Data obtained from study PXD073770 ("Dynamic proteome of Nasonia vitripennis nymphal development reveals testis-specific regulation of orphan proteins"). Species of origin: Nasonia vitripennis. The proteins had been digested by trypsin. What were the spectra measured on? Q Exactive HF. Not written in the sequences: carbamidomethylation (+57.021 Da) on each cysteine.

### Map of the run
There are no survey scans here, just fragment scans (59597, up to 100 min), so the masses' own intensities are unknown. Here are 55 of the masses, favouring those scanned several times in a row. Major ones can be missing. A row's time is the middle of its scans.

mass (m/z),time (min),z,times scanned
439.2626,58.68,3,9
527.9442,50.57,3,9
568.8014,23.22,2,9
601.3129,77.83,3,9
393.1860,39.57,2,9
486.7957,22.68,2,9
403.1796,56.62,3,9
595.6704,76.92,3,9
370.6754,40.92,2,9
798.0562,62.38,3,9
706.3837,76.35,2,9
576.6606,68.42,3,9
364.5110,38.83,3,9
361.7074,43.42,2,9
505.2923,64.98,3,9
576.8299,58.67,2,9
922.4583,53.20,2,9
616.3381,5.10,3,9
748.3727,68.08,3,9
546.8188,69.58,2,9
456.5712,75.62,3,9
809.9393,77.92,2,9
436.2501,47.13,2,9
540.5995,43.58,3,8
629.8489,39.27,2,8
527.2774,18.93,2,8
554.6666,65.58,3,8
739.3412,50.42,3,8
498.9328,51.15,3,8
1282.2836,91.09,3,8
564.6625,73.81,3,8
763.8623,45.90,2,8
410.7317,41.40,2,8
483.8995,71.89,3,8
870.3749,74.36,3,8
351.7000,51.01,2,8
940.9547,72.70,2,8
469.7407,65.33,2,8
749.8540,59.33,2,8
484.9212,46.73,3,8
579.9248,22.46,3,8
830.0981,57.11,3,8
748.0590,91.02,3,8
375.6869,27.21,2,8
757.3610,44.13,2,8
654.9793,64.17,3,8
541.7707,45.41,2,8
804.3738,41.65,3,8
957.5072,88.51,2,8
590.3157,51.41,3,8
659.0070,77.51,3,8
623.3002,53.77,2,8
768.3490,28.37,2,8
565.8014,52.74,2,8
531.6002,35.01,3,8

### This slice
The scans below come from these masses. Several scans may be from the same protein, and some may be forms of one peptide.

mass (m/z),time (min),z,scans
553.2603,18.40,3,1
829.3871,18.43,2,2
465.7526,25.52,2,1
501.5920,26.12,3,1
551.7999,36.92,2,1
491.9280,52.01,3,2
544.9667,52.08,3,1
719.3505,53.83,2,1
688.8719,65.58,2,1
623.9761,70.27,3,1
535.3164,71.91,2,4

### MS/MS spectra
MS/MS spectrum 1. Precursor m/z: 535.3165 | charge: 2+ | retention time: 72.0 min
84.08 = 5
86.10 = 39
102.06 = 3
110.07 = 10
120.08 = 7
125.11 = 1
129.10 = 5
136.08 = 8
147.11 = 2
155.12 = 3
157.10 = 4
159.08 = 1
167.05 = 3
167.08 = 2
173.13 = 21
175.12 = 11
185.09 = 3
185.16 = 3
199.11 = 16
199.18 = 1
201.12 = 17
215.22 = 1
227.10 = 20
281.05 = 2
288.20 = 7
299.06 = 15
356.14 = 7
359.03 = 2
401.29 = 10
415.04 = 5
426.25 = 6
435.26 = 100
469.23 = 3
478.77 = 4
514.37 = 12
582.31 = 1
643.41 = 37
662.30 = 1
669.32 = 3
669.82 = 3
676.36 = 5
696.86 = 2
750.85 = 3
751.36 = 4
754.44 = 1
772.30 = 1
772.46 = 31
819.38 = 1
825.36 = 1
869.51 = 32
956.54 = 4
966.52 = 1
What each peak is: {"175.12": "y1", "288.20": "y2", "401.29": "y3", "514.37": "y4", "643.41": "y5", "772.46": "y6", "869.51": "y7", "435.26": "y7++", "956.54": "y8", "478.77": "y8++", "201.12": "b2", "754.44": "y6-H2O", "426.25": "y7-H2O++", "173.13": "a2", "157.10": "internal SP-CO", "167.08": "internal SP-H2O", "185.09": "internal SP", "199.11": "internal PE-CO", "227.10": "internal PE", "356.14": "internal PEE", "469.23": "internal PEEI", "582.31": "internal PEEIL", "86.10": "imm(L/I)", "102.06": "imm(E)"}
Rank 1: LSPEEILLR
ID confidence: 0.99
Source protein: Plastin-2 (A0A7M7H9A6)

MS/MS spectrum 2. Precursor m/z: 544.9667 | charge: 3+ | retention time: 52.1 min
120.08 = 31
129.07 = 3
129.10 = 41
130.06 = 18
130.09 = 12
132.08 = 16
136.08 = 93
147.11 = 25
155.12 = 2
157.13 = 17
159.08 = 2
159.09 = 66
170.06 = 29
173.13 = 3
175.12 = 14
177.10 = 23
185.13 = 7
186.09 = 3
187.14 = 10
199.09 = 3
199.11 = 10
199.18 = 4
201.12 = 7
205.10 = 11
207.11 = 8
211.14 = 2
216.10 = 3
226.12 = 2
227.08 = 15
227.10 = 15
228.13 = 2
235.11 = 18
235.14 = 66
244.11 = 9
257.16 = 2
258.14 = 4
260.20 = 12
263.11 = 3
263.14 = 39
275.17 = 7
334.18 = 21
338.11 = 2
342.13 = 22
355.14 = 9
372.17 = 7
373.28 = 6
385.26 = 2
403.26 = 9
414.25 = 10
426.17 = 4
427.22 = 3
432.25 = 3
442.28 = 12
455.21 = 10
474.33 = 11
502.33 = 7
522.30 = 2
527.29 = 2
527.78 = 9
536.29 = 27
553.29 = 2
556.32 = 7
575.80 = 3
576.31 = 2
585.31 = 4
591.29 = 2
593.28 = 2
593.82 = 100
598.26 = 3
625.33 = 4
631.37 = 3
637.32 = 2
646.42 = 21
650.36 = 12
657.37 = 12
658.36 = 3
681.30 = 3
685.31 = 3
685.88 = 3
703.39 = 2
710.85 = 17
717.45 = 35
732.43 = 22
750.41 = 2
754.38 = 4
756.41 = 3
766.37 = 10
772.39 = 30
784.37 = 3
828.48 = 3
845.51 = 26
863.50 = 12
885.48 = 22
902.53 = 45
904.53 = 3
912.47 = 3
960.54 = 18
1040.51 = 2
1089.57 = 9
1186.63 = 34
What each peak is: {"147.11": "y1", "275.17": "y2", "403.26": "y3", "502.33": "y4", "631.37": "y5", "732.43": "y6", "845.51": "y7", "960.54": "y8", "1089.57": "y9", "1186.63": "y10", "593.82": "y10++", "650.36": "y11++", "685.88": "y12++", "263.14": "b2", "334.18": "b3", "129.10": "y1-H2O", "130.09": "y1-NH3", "257.16": "y2-H2O", "258.14": "y2-NH3", "385.26": "y3-H2O", "828.48": "y7-NH3", "414.25": "y7-H2O++", "536.29": "y9-H2O++", "585.31": "y10-NH3++", "235.14": "a2", "157.13": "internal AL-CO", "185.13": "internal AL", "199.11": "internal PE-CO", "207.11": "internal YA-CO", "211.14": "internal LP", "227.10": "internal PE", "235.11": "internal YA", "342.13": "internal PED", "455.21": "internal LPED", "685.31": "internal PEDITE", "136.08": "imm(Y)"}
Rank 1: VYALPEDITEVKQK
ID confidence: 0.99
Source protein: Plastin-2 (A0A7M7H9A6)

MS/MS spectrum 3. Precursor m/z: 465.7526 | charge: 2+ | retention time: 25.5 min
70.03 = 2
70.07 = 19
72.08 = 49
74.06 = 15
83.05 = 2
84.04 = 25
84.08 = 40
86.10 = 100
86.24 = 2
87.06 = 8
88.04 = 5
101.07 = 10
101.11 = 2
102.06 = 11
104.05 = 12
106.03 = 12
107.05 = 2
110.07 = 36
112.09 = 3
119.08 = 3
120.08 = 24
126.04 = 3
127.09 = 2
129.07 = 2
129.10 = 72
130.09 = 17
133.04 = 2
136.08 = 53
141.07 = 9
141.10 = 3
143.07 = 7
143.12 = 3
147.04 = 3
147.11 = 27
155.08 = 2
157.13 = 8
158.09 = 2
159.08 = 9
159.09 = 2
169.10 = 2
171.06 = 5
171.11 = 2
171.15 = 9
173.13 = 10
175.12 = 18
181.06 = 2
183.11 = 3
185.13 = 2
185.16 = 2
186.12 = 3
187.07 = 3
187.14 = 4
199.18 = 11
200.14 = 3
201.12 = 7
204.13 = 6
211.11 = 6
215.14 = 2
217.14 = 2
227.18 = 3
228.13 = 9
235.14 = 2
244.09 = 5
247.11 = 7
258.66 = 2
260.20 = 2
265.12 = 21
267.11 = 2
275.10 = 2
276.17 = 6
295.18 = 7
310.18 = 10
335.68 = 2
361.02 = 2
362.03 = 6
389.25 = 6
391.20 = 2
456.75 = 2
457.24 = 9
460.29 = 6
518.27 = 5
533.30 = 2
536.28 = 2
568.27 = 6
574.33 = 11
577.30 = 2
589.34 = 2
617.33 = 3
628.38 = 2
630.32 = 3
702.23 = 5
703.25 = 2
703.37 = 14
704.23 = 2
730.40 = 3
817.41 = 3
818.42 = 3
What each peak is: {"175.12": "y1", "276.17": "y2", "389.25": "y3", "460.29": "y4", "574.33": "y5", "703.37": "y6", "817.41": "y7", "228.13": "b2", "158.09": "y1-NH3", "211.11": "b2-NH3", "200.14": "a2", "456.75": "parent-H2O++", "457.24": "parent-NH3++", "74.06": "imm(T)", "84.04": "imm(E-H2O)", "86.10": "imm(L/I)", "87.06": "imm(N)", "102.06": "imm(E)", "112.09": "imm(R-NH3)"}
Rank 1: LNENALTR
ID confidence: 0.99
Source protein: Small-subunit processome Utp12 domain-containing protein (A0A7M7Q9Y5)

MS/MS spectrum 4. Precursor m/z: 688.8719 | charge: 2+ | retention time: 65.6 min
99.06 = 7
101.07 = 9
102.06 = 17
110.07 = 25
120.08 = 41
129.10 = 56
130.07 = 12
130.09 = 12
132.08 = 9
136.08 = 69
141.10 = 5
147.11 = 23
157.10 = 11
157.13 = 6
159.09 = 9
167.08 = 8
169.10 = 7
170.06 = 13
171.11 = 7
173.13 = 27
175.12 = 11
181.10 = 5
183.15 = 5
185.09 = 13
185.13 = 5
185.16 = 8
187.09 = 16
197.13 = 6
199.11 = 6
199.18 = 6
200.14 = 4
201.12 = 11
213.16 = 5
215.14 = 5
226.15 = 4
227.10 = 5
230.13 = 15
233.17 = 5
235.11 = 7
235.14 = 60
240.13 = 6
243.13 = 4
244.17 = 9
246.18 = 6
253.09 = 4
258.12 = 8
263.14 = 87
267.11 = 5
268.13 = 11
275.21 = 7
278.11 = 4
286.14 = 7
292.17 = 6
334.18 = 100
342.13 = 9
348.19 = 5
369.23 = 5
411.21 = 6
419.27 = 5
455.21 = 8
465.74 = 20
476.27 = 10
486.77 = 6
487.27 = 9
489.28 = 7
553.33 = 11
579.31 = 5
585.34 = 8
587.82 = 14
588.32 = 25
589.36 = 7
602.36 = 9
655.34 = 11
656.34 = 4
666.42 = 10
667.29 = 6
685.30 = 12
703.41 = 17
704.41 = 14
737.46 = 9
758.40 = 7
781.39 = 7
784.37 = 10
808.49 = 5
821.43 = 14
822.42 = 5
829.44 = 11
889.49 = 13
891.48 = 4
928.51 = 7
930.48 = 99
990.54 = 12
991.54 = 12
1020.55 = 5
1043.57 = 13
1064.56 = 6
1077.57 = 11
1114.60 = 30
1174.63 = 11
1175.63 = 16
Relative to scan 2, the neutral mass is about 256.15 Da lighter. Shared peaks include scan 2's b2, b3 and y1. Shifted by that mass, divided by the ion's charge: scan 2's y4 to 246.18 (y2 here), y6 to 476.27 (y4 here), y7 to 589.36 (y5 here), y10 to 930.48 (y8 here), y10++ to 465.74 (y8++ here).
What each peak is: {"147.11": "y1", "246.18": "y2", "476.27": "y4", "589.36": "y5", "930.48": "y8", "465.74": "y8++", "1043.57": "y9", "1114.60": "y10", "263.14": "b2", "334.18": "b3", "129.10": "y1-H2O", "130.09": "y1-NH3", "655.34": "b6-H2O", "235.14": "a2", "342.13": "internal PED", "348.19": "internal YAL", "455.21": "internal LPED", "685.30": "internal PEDITE", "102.06": "imm(E)", "136.08": "imm(Y)"}
Rank 1: VYALPEDITEVK
ID confidence: 0.99
Source protein: Plastin-2 (A0A7M7H9A6)
Further peaks fit a co-eluting peptide: SLPSTWTLQSVR (2+, m/z 687.87): y1 175.12, b2 201.12, y4 489.28, y5 602.36, y6 703.41, y7 889.49, y8 990.54, y9 1077.57, y10 1174.63

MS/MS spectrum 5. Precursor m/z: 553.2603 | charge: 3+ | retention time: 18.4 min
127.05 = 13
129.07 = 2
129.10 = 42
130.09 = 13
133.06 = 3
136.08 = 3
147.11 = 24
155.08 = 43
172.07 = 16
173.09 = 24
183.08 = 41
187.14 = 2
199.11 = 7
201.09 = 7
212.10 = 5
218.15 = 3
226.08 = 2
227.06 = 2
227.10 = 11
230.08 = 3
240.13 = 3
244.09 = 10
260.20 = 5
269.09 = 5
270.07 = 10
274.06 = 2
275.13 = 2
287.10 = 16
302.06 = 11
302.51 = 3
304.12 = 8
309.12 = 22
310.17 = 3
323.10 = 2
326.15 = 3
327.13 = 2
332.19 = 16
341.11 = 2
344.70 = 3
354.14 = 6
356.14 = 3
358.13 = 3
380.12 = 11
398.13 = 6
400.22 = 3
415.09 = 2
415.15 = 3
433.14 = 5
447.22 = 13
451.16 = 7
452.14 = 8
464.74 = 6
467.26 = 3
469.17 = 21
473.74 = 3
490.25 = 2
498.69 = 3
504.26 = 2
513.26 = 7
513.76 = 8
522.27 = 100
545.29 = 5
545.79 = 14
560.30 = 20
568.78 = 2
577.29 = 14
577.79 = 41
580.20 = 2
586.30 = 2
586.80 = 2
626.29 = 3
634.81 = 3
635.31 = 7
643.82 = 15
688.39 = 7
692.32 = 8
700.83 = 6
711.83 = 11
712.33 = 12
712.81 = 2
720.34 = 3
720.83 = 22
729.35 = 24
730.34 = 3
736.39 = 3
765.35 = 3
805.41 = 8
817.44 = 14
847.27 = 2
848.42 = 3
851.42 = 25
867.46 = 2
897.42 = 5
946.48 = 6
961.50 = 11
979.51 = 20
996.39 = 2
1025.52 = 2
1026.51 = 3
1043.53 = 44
What each peak is: {"147.11": "y1", "218.15": "y2", "332.19": "y3", "447.22": "y4", "560.30": "y5", "688.39": "y6", "344.70": "y6++", "817.44": "y7", "946.48": "y8", "473.74": "y8++", "1043.53": "y9", "522.27": "y9++", "586.30": "y10++", "643.82": "y11++", "700.83": "y12++", "729.35": "y13++", "201.09": "b2", "129.10": "y1-H2O", "130.09": "y1-NH3", "400.22": "y7-H2O++", "464.74": "y8-H2O++", "1025.52": "y9-H2O", "1026.51": "y9-NH3", "513.26": "y9-H2O++", "513.76": "y9-NH3++", "577.29": "y10-H2O++", "577.79": "y10-NH3++", "634.81": "y11-H2O++", "635.31": "y11-NH3++", "692.32": "y12-NH3++", "720.34": "y13-H2O++", "720.83": "y13-NH3++", "183.08": "b2-H2O", "354.14": "b4-H2O", "469.17": "b5-H2O", "173.09": "a2", "129.07": "internal AG", "172.07": "internal GN", "199.11": "internal PE-CO", "227.10": "internal PE", "230.08": "internal ND", "244.09": "internal DQ", "287.10": "internal GND", "356.14": "internal PEE", "358.13": "internal NDQ", "586.80": "y10++ isotope"}
Rank 1: EAGNDQPEEKLDNAK
ID confidence: 0.99
Source protein: Plastin-2 (A0A7M7H9A6)

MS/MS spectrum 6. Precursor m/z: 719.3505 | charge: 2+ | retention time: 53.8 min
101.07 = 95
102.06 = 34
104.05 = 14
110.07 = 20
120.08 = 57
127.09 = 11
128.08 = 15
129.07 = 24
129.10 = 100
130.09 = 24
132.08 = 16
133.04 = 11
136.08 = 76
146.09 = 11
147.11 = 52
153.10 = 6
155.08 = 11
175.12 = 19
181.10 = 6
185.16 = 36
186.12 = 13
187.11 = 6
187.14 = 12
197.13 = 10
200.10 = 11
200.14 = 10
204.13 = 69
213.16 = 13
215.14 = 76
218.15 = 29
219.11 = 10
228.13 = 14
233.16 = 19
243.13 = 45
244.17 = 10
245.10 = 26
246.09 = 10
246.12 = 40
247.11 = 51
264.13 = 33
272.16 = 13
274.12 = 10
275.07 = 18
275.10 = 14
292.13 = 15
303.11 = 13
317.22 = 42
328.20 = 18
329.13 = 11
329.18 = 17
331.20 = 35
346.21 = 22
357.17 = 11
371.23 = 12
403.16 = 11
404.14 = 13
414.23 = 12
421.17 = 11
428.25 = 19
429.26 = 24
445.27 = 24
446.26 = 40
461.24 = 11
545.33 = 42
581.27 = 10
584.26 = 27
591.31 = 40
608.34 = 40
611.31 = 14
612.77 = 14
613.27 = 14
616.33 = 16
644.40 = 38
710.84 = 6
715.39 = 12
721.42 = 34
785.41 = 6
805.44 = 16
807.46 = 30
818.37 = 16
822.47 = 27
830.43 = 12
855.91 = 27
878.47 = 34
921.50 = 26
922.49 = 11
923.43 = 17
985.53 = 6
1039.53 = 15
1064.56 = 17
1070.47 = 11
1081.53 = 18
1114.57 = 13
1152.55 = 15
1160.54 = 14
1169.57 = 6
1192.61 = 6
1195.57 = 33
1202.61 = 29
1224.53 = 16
What each peak is: {"147.11": "y1", "204.13": "y2", "317.22": "y3", "446.26": "y4", "545.33": "y5", "644.40": "y6", "807.46": "y7", "921.50": "y8", "1081.53": "y9", "1195.57": "y10", "243.13": "b2", "357.17": "b3", "129.10": "y1-H2O", "130.09": "y1-NH3", "186.12": "y2-H2O", "187.11": "y2-NH3", "428.25": "y4-H2O", "215.14": "a2", "329.18": "a3", "710.84": "parent-NH3++", "102.06": "imm(E)", "133.04": "imm(C(cam))", "136.08": "imm(Y)"}
Rank 1: LENCNYVVELGK
ID confidence: 0.90
Source protein: Plastin-2 (A0A7M7H9A6)

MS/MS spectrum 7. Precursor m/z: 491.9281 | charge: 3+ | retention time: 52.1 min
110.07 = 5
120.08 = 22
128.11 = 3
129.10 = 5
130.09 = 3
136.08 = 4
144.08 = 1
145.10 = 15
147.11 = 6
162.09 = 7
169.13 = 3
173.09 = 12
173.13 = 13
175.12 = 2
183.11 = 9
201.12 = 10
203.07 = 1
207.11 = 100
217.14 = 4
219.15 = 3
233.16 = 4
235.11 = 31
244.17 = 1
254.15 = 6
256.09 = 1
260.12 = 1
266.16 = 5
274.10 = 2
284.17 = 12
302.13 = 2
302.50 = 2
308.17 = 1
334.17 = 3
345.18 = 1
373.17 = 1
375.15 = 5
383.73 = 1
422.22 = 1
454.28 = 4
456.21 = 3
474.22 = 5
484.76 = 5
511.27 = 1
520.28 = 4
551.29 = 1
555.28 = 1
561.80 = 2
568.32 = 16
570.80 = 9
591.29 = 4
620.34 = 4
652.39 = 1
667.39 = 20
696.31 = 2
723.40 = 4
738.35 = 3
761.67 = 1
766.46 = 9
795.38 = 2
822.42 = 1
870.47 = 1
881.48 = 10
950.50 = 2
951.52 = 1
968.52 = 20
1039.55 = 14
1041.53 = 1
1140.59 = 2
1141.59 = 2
What each peak is: {"147.11": "y1", "284.17": "y2", "454.28": "y4", "568.32": "y5", "667.39": "y6", "766.46": "y7", "383.73": "y7++", "881.48": "y8", "968.52": "y9", "484.76": "y9++", "1039.55": "y10", "520.28": "y10++", "1140.59": "y11", "570.80": "y11++", "620.34": "y12++", "235.11": "b2", "334.17": "b3", "129.10": "y1-H2O", "130.09": "y1-NH3", "266.16": "y2-H2O", "551.29": "y5-NH3", "950.50": "y9-H2O", "511.27": "y10-H2O++", "561.80": "y11-H2O++", "207.11": "a2", "145.10": "internal TA-CO", "173.09": "internal TA", "173.13": "internal VT-CO", "183.11": "internal VT-H2O", "201.12": "internal VT", "203.07": "internal SD", "256.09": "internal ASD-H2O", "260.12": "internal TAS", "274.10": "internal ASD", "302.13": "internal SDV", "308.17": "internal GIH", "373.17": "internal ASDV", "375.15": "internal TASD", "422.22": "internal NGIH", "110.07": "imm(H)", "120.08": "imm(F)", "1141.59": "y11 isotope"}
Rank 1: SFVTASDVVNGIHK
ID confidence: 0.99
Source protein: Plastin-2 (A0A7M7H9A6)

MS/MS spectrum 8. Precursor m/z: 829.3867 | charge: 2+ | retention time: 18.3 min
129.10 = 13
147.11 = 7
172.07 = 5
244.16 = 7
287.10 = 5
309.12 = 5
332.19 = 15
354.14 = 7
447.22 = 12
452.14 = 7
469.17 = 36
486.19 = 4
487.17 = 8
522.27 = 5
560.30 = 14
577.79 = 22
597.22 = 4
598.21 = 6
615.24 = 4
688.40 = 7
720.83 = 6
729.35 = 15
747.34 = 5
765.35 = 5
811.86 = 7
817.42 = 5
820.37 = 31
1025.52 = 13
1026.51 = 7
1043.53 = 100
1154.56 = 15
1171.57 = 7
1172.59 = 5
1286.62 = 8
Same neutral mass as scan 5, at another charge and at about the same time. Shared peaks include scan 5's y1, y3, y4, y5, y6, y9, y9++ and y13++.
What each peak is: {"147.11": "y1", "332.19": "y3", "447.22": "y4", "560.30": "y5", "688.40": "y6", "1043.53": "y9", "522.27": "y9++", "1286.62": "y11", "729.35": "y13++", "487.17": "b5", "615.24": "b6", "129.10": "y1-H2O", "1025.52": "y9-H2O", "1026.51": "y9-NH3", "1154.56": "y10-NH3", "577.79": "y10-NH3++", "720.83": "y13-NH3++", "354.14": "b4-H2O", "469.17": "b5-H2O", "597.22": "b6-H2O", "598.21": "b6-NH3", "820.37": "parent-H2O++", "172.07": "internal GN", "287.10": "internal GND"}
Rank 1: EAGNDQPEEKLDNAK
ID confidence: 0.99
Source protein: Plastin-2 (A0A7M7H9A6)

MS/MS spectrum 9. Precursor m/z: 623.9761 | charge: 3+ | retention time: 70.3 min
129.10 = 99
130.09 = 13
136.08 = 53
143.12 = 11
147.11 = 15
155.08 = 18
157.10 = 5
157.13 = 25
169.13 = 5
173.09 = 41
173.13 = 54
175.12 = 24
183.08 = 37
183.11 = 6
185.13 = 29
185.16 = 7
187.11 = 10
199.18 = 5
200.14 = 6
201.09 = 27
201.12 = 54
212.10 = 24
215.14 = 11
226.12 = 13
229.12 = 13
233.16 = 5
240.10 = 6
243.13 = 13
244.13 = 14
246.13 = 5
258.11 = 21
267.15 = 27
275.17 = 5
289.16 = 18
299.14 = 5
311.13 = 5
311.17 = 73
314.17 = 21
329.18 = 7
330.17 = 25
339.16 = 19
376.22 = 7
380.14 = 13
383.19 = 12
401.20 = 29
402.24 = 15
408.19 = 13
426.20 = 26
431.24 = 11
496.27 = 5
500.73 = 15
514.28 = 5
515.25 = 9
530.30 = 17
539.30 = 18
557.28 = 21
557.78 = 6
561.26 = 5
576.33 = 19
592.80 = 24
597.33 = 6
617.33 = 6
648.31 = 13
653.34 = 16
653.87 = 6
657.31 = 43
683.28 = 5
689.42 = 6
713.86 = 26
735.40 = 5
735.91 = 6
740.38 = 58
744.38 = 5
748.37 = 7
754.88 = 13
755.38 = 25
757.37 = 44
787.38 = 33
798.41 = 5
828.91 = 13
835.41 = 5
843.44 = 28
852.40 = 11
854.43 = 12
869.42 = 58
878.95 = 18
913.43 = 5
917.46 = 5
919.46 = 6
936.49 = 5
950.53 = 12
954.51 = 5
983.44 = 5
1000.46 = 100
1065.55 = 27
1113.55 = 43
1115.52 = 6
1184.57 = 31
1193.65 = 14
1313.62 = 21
What each peak is: {"175.12": "y1", "289.16": "y2", "402.24": "y3", "539.30": "y4", "653.34": "y5", "740.38": "y6", "869.42": "y7", "1000.46": "y8", "500.73": "y8++", "1113.55": "y9", "557.28": "y9++", "1184.57": "y10", "592.80": "y10++", "1313.62": "y11", "657.31": "y11++", "713.86": "y12++", "835.41": "y15++", "201.09": "b2", "258.11": "b3", "757.37": "b8", "852.40": "y7-NH3", "983.44": "y8-NH3", "648.31": "y11-H2O++", "748.37": "y13-H2O++", "183.08": "b2-H2O", "240.10": "b3-H2O", "339.16": "b4-H2O", "426.20": "b5-H2O", "173.09": "a2", "129.10": "internal GV-CO", "157.10": "internal GV", "173.13": "internal SL-CO", "183.11": "internal SL-H2O", "187.11": "internal VS", "201.12": "internal SL", "215.14": "internal LE-CO", "226.12": "internal GVS-H2O", "243.13": "internal LE", "244.13": "internal GVS", "314.17": "internal LEA", "330.17": "internal SLE"}
Rank 1: EAGVSLEALMESNHLNR
ID confidence: 0.99
Source protein: Plastin-2 (A0A7M7H9A6)
Further peaks fit a co-eluting peptide: IASEYLKDGGFLSLTGAK (3+, m/z 624.00): y1 147.11, b2 185.13, y3 275.17, y4 376.22, b4 401.20, y6 576.33, y10 950.53, y11 1065.55, y12 1193.65

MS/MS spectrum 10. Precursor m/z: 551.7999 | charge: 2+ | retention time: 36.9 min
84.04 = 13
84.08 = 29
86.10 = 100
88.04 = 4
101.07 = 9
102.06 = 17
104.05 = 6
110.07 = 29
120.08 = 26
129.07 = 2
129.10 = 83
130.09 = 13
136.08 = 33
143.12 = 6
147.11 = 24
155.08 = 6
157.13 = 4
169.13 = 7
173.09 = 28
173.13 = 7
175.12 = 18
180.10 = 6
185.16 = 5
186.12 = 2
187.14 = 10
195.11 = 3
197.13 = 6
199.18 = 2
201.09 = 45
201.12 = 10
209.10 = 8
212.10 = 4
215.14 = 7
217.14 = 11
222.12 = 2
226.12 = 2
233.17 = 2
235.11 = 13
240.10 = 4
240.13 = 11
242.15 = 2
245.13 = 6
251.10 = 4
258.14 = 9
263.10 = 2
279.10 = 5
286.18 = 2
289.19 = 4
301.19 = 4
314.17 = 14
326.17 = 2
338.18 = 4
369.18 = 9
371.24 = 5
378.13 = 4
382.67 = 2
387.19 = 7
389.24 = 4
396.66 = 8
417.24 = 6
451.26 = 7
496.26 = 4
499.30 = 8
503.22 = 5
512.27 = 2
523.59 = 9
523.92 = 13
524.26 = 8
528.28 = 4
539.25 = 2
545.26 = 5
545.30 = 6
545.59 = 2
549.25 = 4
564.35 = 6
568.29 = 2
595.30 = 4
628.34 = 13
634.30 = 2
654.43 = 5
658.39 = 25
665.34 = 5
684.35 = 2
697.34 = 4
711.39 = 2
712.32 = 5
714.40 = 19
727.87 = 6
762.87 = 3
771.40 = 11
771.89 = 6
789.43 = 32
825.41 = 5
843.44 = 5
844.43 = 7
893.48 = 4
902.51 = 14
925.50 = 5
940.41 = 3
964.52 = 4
What each peak is: {"147.11": "y1", "289.19": "y3", "417.24": "y4", "545.30": "y5", "658.39": "y6", "789.43": "y7", "902.51": "y8", "201.09": "b2", "314.17": "b3", "129.10": "y1-H2O", "130.09": "y1-NH3", "201.12": "y2-NH3", "528.28": "y5-NH3", "173.09": "a2", "286.18": "a3", "84.04": "imm(E-H2O)", "84.08": "imm(K-NH3)", "86.10": "imm(L/I)", "101.07": "imm(Q)", "102.06": "imm(E)", "104.05": "imm(M)"}
Rank 1: AEIMLQQAAK
ID confidence: 0.99
Source protein: Plastin-2 (A0A7M7H9A6)

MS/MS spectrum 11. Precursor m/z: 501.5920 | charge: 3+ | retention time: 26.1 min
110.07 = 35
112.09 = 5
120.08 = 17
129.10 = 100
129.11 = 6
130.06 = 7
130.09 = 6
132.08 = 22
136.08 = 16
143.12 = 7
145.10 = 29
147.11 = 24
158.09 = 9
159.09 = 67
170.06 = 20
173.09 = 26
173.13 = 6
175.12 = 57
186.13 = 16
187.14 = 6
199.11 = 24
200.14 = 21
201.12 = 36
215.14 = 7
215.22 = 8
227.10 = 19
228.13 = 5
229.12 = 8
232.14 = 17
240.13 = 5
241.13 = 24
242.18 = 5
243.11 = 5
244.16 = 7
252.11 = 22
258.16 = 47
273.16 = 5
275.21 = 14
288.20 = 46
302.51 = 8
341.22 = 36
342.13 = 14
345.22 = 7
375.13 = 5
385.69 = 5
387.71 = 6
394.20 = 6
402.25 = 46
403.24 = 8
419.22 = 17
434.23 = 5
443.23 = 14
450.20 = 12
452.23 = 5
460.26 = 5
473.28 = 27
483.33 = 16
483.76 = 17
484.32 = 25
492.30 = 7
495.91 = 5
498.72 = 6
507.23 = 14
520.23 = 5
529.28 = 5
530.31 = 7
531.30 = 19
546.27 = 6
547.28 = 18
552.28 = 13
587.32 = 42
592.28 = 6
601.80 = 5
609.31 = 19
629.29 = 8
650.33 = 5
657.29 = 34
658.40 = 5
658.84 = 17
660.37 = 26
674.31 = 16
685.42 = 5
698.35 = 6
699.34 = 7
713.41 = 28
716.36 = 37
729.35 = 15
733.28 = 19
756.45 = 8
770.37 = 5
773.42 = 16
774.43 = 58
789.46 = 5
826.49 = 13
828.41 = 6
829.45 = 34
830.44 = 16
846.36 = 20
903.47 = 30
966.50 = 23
What each peak is: {"175.12": "y1", "232.14": "y2", "345.22": "y3", "402.25": "y4", "473.28": "y5", "587.32": "y6", "716.36": "y7", "829.45": "y8", "966.50": "y9", "483.76": "y9++", "552.28": "y10++", "609.31": "y11++", "658.84": "y12++", "674.31": "b5", "394.20": "b6++", "158.09": "y1-NH3", "698.35": "y7-H2O", "699.34": "y7-NH3", "650.33": "y12-NH3++", "520.23": "b4-NH3", "657.29": "b5-NH3", "770.37": "b6-NH3", "385.69": "b6-NH3++", "450.20": "b7-NH3++", "507.23": "b8-NH3++", "258.16": "a2", "495.91": "parent-NH3+++", "228.13": "internal GIG", "243.11": "internal NAG", "110.07": "imm(H)", "112.09": "imm(R-NH3)", "129.11": "imm(R)", "159.09": "imm(W)"}
Rank 1: WVNHHLENAGIGR
ID confidence: 0.99
Source protein: Plastin-2 (A0A7M7H9A6)

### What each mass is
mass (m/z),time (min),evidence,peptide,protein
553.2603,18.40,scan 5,EAGNDQPEEKLDNAK,Plastin-2 (A0A7M7H9A6)
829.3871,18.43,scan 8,EAGNDQPEEKLDNAK,Plastin-2 (A0A7M7H9A6)
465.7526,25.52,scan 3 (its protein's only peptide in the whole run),LNENALTR,Small-subunit processome Utp12 domain-containing protein (A0A7M7Q9Y5) (rests on one peptide)
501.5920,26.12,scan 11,WVNHHLENAGIGR,Plastin-2 (A0A7M7H9A6)
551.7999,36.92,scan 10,AEIMLQQAAK,Plastin-2 (A0A7M7H9A6)
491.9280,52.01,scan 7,SFVTASDVVNGIHK,Plastin-2 (A0A7M7H9A6)
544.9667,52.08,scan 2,VYALPEDITEVKQK,Plastin-2 (A0A7M7H9A6)
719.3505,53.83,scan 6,LENCNYVVELGK,Plastin-2 (A0A7M7H9A6)
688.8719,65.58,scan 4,VYALPEDITEVK,Plastin-2 (A0A7M7H9A6)
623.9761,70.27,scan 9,EAGVSLEALMESNHLNR,Plastin-2 (A0A7M7H9A6)
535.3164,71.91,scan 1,LSPEEILLR,Plastin-2 (A0A7M7H9A6)

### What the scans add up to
- Scans 1, 2, 4, 5, 6, 7, 8, 9, 10 and 11: 9 peptides of Plastin-2 (A0A7M7H9A6). These scans cover residues 261-282, 308-334, 339-352, 448-459, 563-577 and 590-603 of its 640 residues.